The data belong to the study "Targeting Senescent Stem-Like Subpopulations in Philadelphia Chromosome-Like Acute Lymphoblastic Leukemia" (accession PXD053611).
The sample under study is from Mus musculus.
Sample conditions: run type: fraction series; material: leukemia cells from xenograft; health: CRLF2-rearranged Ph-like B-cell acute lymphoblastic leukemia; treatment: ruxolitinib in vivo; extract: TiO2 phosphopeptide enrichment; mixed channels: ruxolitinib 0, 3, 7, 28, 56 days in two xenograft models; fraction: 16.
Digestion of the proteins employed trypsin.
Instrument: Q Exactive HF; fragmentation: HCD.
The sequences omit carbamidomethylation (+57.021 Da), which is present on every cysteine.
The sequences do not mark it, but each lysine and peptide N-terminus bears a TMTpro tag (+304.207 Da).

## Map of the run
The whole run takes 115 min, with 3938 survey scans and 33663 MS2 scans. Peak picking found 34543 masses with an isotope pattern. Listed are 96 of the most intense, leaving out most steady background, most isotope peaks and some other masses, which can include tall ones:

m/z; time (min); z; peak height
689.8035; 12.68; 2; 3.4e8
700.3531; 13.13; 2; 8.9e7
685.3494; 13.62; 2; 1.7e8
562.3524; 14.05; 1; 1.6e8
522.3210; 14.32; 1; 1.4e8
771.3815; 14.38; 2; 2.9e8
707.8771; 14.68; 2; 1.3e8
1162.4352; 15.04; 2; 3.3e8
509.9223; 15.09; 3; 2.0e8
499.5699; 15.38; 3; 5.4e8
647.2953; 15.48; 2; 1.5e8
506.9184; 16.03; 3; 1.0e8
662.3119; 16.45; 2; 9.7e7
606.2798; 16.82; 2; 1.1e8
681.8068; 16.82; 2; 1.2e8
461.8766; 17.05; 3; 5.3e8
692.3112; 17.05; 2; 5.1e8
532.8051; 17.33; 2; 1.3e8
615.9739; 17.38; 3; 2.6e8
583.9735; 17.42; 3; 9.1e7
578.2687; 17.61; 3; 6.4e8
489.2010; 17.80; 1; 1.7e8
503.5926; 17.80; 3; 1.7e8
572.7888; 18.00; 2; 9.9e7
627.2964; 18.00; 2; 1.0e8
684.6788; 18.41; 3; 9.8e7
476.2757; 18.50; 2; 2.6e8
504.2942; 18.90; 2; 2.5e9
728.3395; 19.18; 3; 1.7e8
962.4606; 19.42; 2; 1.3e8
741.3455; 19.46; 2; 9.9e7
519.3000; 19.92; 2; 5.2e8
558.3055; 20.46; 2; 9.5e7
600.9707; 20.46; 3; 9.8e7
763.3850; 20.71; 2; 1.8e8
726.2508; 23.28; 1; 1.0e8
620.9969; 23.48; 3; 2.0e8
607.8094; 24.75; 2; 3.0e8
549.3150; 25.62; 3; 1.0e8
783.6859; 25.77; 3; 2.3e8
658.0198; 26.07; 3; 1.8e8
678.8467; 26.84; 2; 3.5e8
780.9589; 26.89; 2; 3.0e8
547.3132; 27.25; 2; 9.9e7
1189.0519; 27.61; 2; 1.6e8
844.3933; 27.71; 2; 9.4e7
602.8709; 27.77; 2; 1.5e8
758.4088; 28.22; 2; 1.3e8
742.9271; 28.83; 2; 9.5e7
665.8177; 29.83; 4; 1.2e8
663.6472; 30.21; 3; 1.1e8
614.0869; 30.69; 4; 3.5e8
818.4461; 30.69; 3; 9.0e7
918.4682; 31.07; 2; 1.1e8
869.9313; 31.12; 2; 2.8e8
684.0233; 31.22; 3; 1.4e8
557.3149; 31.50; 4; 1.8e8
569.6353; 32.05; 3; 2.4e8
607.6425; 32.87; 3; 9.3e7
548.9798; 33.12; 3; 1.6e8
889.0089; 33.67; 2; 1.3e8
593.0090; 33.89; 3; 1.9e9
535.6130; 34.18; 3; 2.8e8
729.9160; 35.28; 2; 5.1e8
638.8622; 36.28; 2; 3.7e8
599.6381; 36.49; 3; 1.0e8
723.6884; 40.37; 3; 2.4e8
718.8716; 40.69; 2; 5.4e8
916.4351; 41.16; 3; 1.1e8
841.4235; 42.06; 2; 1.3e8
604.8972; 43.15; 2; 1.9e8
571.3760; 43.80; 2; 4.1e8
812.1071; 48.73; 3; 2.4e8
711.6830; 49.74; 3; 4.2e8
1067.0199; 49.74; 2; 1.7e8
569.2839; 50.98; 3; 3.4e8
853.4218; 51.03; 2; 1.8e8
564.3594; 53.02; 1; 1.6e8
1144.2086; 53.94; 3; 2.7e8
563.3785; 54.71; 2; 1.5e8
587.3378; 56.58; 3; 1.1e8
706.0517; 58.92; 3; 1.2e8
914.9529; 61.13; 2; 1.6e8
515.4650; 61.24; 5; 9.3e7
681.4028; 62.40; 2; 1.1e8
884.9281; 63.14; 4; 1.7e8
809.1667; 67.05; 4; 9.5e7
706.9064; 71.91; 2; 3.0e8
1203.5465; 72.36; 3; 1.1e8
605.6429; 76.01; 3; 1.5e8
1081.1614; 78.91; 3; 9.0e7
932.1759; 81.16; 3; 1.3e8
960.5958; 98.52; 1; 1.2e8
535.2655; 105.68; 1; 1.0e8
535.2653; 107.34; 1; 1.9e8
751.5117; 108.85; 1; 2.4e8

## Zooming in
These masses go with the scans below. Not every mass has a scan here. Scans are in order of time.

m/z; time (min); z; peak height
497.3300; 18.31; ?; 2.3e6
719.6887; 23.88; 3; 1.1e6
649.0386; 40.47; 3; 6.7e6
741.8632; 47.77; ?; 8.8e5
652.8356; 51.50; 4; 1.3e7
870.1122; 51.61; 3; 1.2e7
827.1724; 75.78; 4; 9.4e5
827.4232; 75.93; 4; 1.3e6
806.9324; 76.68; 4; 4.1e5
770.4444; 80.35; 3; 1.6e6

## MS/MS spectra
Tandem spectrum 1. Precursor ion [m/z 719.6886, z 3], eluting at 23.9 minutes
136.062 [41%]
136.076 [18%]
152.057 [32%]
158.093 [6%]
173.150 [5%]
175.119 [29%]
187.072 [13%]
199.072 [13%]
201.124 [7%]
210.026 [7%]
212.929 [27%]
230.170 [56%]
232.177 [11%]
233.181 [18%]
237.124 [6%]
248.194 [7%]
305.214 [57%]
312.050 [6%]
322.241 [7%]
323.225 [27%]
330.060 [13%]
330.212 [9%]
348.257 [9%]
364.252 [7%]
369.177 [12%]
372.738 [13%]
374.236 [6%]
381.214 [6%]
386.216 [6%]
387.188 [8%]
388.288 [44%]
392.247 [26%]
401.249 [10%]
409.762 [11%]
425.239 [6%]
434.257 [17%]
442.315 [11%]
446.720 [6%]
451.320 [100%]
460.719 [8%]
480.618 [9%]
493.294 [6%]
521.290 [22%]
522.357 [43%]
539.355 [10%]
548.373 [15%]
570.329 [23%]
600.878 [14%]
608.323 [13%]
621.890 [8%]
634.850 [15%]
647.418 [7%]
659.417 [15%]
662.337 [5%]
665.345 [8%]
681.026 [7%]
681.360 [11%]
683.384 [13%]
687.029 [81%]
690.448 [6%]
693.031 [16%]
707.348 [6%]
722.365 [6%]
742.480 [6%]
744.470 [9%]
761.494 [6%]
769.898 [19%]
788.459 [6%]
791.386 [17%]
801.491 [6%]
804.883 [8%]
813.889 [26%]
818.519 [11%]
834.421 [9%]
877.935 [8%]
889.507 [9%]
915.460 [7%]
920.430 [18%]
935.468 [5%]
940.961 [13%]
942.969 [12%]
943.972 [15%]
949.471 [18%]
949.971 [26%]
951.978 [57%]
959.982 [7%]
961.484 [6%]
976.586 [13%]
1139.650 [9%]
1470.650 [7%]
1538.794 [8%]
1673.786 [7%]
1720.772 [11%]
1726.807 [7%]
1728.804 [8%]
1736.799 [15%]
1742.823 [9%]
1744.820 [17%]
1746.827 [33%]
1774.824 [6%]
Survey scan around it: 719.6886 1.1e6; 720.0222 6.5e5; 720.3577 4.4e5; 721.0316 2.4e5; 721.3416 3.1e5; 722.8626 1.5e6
Plausible peptides:
  SESGGS[+79.9663]EYGTGPGRK [confident, 99%]
Annotation:
136.076	Imm-Y
305.214	intact tag
364.252	a1
372.738	y4-NH3^2
392.247	b1
401.249	y5-NH3^2
409.762	y5^2
451.320	y1
493.294	a2
521.290	b2
570.329	y8^2
608.323	b3
634.850	y9^2
647.418	y3-NH3
665.345	b4
687.029	precursor-H3PO4^3
722.365	b5
744.470	y4-NH3
761.494	y4
769.898	y13-H3PO4^2
791.386	b6-H3PO4
801.491	y5-NH3
804.883	b14-H3PO4^2
818.519	y5
834.421	y14-H3PO4^2
920.430	b7-H3PO4
976.586	y7
1139.650	y8
1538.794	y13-H3PO4

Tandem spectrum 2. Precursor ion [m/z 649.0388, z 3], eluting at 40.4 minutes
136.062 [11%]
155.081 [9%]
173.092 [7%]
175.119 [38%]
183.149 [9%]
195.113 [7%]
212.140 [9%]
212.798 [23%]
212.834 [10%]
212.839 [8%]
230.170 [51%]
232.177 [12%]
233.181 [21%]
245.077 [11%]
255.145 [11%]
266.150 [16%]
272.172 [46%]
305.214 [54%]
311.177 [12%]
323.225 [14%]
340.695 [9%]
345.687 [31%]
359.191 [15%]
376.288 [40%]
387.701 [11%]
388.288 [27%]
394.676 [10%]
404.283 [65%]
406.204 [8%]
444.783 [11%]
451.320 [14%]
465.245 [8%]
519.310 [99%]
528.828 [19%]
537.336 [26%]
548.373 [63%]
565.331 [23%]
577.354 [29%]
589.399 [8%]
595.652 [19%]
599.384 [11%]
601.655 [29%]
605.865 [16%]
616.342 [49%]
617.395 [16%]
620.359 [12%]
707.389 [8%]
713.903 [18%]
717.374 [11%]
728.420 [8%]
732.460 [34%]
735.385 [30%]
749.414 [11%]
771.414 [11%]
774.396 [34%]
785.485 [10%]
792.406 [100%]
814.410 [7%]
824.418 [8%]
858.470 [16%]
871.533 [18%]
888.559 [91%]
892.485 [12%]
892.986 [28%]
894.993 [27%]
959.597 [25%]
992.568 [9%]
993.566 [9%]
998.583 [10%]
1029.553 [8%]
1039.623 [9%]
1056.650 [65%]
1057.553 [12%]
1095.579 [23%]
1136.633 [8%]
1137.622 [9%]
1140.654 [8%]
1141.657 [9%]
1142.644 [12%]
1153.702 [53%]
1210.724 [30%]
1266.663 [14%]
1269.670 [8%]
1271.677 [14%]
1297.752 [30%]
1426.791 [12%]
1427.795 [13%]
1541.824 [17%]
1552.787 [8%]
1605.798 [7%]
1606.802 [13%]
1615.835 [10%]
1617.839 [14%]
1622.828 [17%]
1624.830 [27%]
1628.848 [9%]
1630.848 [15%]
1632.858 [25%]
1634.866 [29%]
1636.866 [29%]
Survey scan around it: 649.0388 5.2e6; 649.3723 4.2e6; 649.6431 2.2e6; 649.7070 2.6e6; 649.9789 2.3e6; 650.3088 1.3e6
Plausible peptides:
  VDESGPPAPSKPR [confident, 99%]
Annotation:
155.081	int GP
175.119	y1
195.113	int PP
245.077	int DE
255.145	y2-NH3
266.150	int PPA
272.172	y2
305.214	intact tag
376.288	a1
404.283	b1
444.783	y5^2
519.310	b2
528.828	y7^2
577.354	y8^2
599.384	int PSK-H2O
605.865	y9^2
617.395	int PSK
620.359	a3
707.389	a4
713.903	y11^2
717.374	b4-H2O
735.385	b4
771.414	y12^2
774.396	b5-H2O
785.485	int PAPSK
792.406	b5
871.533	y5-NH3
888.559	y5
959.597	y6
1029.553	a8
1039.623	y7-NH3
1056.650	y7
1057.553	b8
1153.702	y8
1210.724	y9
1297.752	y10
1426.791	y11
1427.795	y11 13C
1541.824	y12

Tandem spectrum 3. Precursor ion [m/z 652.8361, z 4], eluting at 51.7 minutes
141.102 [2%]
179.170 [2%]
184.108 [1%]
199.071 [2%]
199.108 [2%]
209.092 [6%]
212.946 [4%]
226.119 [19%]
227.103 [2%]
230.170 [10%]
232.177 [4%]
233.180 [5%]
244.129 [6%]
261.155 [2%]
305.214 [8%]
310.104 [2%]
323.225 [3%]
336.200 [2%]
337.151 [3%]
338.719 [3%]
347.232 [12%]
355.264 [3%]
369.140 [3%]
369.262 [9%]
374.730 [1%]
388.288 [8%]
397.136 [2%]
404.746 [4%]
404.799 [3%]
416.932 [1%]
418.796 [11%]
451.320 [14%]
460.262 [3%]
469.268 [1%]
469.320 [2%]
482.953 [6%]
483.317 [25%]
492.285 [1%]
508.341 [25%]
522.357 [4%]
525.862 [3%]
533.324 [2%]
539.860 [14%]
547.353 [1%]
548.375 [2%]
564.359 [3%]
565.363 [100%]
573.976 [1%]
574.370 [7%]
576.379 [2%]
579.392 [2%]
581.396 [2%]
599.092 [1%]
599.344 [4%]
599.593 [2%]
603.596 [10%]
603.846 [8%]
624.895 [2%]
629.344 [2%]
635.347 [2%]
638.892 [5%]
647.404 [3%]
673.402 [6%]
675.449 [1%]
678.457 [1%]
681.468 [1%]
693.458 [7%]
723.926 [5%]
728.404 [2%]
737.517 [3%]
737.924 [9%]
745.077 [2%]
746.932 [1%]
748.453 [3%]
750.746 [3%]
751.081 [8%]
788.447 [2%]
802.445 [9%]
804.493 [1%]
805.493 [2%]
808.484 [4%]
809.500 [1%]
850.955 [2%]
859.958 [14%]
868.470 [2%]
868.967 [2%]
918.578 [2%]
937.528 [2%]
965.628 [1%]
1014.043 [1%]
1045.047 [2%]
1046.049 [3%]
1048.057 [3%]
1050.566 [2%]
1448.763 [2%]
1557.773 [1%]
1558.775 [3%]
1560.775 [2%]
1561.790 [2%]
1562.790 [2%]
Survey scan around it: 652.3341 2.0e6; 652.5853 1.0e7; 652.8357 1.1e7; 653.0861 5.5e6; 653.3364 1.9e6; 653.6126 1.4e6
Plausible peptides: no confident match

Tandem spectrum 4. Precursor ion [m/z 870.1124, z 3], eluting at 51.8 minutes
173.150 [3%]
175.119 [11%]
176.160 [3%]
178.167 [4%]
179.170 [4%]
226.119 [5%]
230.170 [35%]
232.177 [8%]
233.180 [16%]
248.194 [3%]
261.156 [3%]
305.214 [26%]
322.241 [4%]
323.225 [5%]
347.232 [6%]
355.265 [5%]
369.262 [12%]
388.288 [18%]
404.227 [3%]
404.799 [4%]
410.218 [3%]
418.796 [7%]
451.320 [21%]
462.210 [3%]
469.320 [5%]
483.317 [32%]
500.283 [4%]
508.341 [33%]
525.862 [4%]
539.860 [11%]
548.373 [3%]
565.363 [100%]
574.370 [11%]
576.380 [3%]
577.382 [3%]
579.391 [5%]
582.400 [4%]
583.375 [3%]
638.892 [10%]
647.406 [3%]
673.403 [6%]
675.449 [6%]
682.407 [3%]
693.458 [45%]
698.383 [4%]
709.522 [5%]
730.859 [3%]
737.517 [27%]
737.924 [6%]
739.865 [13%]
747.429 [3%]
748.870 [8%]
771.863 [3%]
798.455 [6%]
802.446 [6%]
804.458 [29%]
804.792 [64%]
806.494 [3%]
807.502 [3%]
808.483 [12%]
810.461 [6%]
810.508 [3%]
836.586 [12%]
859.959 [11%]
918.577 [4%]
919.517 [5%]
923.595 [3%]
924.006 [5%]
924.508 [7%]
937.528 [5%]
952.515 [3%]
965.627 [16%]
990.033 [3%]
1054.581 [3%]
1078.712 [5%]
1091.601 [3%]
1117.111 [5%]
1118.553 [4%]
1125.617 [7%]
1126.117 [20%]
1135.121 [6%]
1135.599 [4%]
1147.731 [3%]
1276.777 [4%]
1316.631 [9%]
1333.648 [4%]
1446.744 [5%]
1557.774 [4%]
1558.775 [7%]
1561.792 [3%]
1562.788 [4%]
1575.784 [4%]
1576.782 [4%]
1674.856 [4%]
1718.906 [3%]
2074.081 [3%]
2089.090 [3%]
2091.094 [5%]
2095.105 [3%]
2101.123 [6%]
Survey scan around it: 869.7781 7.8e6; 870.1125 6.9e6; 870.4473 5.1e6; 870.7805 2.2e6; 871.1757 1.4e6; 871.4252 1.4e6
Plausible peptides: unknown

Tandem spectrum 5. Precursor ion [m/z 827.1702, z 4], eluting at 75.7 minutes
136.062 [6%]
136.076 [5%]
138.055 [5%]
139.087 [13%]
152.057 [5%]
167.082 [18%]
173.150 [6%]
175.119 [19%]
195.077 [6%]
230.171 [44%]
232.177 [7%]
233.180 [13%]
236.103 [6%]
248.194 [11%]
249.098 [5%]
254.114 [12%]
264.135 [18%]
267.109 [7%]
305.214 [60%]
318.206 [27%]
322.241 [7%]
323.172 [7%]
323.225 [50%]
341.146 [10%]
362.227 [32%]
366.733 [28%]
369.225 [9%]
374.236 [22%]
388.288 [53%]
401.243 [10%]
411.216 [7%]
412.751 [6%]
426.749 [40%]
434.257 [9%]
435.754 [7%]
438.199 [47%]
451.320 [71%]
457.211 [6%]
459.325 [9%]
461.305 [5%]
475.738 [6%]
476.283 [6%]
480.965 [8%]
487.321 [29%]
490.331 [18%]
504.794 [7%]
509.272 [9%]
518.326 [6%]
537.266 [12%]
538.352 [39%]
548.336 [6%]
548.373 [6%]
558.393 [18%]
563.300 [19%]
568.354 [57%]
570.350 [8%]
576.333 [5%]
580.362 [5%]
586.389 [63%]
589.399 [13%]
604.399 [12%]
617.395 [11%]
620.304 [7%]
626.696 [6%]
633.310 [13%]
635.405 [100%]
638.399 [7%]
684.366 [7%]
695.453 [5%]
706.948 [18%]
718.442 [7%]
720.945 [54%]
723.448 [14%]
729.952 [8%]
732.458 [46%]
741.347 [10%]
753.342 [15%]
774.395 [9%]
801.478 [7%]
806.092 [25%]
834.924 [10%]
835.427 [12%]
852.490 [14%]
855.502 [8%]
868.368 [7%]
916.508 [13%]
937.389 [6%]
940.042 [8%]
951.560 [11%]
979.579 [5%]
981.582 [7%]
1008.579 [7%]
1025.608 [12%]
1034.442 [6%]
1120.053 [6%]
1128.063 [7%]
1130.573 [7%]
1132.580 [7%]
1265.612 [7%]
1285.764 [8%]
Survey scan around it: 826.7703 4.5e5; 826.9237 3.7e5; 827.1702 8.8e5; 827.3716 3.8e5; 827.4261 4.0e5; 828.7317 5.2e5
Plausible peptides:
  S[+79.9663]LVHEVGKPPQDVTDDS[+79.9663]PPSK picked at isotope +1 [fairly confident, 90%]
Annotation:
249.098	int HE-H2O
267.109	int HE
305.214	intact tag
318.206	y3^2
323.172	int PPQ
341.146	int PQD
362.227	b4-H3PO4^2
366.733	y4^2
401.243	y5-H3PO4^2
411.216	b4^2
426.749	b5-H3PO4^2
438.199	int PPQD
451.320	y1
475.738	b5^2
476.283	b6-H3PO4^2
487.321	b2-H3PO4
490.331	int GK
504.794	b7-H3PO4^2
537.266	int PPQDV
538.352	y2
586.389	b3-H3PO4
589.399	int VGK
617.395	y3-H2O
635.405	y3
684.366	b3
718.442	int EVGK
720.945	b8-H3PO4^2
723.448	b4-H3PO4
732.458	y4
801.478	y5-H3PO4
834.924	y13-H3PO4^2
835.427	y13-H3PO4^2 13C
852.490	b5-H3PO4
916.508	y6-H3PO4
951.560	b6-H3PO4
1008.579	b7-H3PO4
1120.053	y15-NH3^2
1132.580	y8-H3PO4

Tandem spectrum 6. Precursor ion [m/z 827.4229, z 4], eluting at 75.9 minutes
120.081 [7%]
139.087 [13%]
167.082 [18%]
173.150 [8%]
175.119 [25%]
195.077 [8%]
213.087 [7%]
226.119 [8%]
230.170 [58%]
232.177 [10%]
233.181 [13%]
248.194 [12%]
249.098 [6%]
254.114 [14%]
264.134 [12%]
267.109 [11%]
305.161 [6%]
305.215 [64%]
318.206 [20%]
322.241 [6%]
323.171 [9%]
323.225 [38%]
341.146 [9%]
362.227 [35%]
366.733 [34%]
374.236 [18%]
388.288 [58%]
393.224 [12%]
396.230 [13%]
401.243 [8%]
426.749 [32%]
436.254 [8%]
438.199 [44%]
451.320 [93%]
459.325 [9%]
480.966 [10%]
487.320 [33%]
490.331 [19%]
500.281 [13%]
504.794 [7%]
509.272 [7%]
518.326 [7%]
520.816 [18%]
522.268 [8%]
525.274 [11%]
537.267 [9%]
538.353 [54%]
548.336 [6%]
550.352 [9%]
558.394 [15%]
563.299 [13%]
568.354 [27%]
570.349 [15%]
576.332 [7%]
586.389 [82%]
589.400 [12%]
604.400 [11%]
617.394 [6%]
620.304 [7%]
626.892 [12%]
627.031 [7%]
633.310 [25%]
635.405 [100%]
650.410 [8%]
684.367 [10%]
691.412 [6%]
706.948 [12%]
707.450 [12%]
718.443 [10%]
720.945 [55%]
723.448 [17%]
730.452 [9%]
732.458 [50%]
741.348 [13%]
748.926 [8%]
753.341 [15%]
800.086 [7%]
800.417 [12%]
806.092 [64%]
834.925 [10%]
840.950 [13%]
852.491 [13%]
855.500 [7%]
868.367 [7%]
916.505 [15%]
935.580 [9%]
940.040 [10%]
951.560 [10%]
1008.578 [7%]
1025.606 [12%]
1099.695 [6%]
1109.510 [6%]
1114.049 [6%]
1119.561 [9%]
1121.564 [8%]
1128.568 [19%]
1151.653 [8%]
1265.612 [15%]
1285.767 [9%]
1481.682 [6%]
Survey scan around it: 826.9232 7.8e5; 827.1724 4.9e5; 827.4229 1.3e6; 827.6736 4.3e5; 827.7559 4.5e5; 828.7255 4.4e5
Plausible peptides:
  S[+79.9663]LVHEVGKPPQDVTDDS[+79.9663]PPSK picked at isotope +2 [confident, 98%]
Annotation:
226.119	int PQ
249.098	int HE-H2O
267.109	int HE
305.215	intact tag
318.206	y3^2
323.171	int PPQ
341.146	int PQD
362.227	b4-H3PO4^2
366.733	y4^2
401.243	y5-H3PO4^2
426.749	b5-H3PO4^2
438.199	int PPQD
451.320	y1
487.320	b2-H3PO4
490.331	int GK
504.794	b7-H3PO4^2
525.274	b6^2
537.267	int PPQDV
538.353	y2
586.389	b3-H3PO4
589.400	int VGK
617.394	y3-H2O
635.405	y3
684.367	b3
718.443	int EVGK
720.945	b8-H3PO4^2
723.448	b4-H3PO4
732.458	y4
834.925	y13-H3PO4^2
852.491	b5-H3PO4
916.505	y6-H3PO4
951.560	b6-H3PO4
1008.578	b7-H3PO4
1119.561	y15-H2O^2
1128.568	y15^2

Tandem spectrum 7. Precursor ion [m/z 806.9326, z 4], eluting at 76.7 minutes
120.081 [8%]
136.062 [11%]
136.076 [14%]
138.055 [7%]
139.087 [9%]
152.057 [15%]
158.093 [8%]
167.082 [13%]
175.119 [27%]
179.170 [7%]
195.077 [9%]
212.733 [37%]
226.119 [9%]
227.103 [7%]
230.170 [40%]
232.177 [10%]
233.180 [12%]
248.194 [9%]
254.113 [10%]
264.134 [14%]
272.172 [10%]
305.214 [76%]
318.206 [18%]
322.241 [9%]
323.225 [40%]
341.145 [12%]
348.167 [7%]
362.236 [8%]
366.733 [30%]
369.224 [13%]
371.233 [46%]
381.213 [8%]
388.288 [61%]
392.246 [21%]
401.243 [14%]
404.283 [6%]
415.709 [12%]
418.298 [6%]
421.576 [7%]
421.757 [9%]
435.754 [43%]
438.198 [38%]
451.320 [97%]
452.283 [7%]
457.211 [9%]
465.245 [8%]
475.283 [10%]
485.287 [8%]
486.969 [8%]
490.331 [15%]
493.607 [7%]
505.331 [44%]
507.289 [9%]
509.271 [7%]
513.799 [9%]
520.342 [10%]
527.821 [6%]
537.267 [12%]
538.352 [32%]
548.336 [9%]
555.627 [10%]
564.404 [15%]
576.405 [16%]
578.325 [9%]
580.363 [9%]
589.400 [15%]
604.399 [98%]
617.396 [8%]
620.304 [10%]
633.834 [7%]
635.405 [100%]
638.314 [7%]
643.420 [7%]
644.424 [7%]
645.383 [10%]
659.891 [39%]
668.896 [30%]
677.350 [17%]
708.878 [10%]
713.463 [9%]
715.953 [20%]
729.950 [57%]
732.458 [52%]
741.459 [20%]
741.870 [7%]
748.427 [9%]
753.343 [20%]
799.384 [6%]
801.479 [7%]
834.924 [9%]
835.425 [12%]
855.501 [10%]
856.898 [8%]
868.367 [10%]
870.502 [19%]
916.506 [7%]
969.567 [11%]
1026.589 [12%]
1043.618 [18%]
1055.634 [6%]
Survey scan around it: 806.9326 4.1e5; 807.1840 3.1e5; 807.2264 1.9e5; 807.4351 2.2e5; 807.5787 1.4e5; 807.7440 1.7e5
Plausible peptides:
  SLVHEVGKPPQDVTDDS[+79.9663]PPSK [confident, 98%]
Annotation:
226.119	int PQ
305.214	intact tag
318.206	y3^2
341.145	int PQD
366.733	y4^2
371.233	b4^2
392.246	b1
401.243	y5-H3PO4^2
435.754	b5^2
438.198	int PPQD
451.320	y1
465.245	int VHEV
485.287	b6^2
486.969	b8^3
490.331	int GK
505.331	b2
513.799	b7^2
520.342	y2-H2O
537.267	int PPQDV
538.352	y2
576.405	a3
589.400	int VGK
604.399	b3
617.396	y3-H2O
635.405	y3
638.314	int PPQDVT
713.463	a4
729.950	b8^2
732.458	y4
741.459	b4
801.479	y5-H3PO4
834.924	y13-H3PO4^2
835.425	y13-H3PO4^2 13C
870.502	b5
916.506	y6-H3PO4
969.567	b6
1026.589	b7

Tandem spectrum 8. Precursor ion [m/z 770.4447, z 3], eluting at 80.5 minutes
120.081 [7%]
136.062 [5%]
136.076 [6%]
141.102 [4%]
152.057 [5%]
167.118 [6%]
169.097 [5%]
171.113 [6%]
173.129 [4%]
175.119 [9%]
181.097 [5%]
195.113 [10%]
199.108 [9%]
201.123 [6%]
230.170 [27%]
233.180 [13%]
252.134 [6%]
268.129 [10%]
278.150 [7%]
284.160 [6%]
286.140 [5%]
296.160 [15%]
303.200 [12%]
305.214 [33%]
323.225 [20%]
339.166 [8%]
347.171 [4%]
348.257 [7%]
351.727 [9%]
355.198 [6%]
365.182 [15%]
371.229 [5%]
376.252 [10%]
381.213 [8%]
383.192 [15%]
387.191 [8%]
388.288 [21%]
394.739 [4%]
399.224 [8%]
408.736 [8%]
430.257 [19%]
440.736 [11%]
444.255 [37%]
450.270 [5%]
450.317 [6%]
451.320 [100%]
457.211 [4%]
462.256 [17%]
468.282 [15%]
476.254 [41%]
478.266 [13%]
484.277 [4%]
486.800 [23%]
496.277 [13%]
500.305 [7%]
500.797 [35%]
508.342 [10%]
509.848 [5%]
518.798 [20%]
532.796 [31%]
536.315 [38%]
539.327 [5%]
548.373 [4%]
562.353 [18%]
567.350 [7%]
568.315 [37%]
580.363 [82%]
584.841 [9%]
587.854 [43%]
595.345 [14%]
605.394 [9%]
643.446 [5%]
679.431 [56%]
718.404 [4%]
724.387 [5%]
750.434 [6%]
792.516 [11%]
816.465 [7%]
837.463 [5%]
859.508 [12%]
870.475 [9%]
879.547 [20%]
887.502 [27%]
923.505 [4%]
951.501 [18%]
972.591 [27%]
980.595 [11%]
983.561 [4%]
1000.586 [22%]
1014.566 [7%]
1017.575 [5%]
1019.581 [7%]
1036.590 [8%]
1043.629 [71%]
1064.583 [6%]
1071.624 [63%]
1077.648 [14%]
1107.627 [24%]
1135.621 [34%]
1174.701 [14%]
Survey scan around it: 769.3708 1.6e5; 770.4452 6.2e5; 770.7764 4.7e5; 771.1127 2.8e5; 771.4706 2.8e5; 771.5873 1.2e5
Plausible peptides:
  RSM[+15.9949]GGAAIAPPTSLVEK [confident, 99%]
Annotation:
268.129	int PTS-H2O
278.150	int PPT-H2O
286.140	int PTS
296.160	int PPT
305.214	intact tag
383.192	int PPTS
399.224	int PTSL
440.736	b6^2
451.320	y1
476.254	b7^2
496.277	int PPTSL
532.796	b8^2
539.327	y7^2
562.353	y2-H2O
568.315	b9^2
580.363	y2
587.854	y8^2
595.345	int PPTSLV
679.431	y3
792.516	y4
816.465	b6-CH4SO
879.547	y5
887.502	b7-CH4SO
923.505	a7
951.501	b7
980.595	y6
1000.586	b8-CH4SO
1036.590	a8
1064.583	b8
1071.624	b9-CH4SO
1077.648	y7
1107.627	a9
1135.621	b9
1174.701	y8

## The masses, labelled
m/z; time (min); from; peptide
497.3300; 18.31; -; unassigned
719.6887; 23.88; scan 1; SESGGS[+79.9663]EYGTGPGRK
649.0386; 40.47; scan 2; VDESGPPAPSKPR
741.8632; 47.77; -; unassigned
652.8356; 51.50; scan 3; unassigned
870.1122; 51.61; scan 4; unassigned
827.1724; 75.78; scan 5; S[+79.9663]LVHEVGKPPQDVTDDS[+79.9663]PPSK picked at isotope +1
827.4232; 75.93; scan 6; S[+79.9663]LVHEVGKPPQDVTDDS[+79.9663]PPSK picked at isotope +2
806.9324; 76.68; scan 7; SLVHEVGKPPQDVTDDS[+79.9663]PPSK
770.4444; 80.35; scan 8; RSM[+15.9949]GGAAIAPPTSLVEK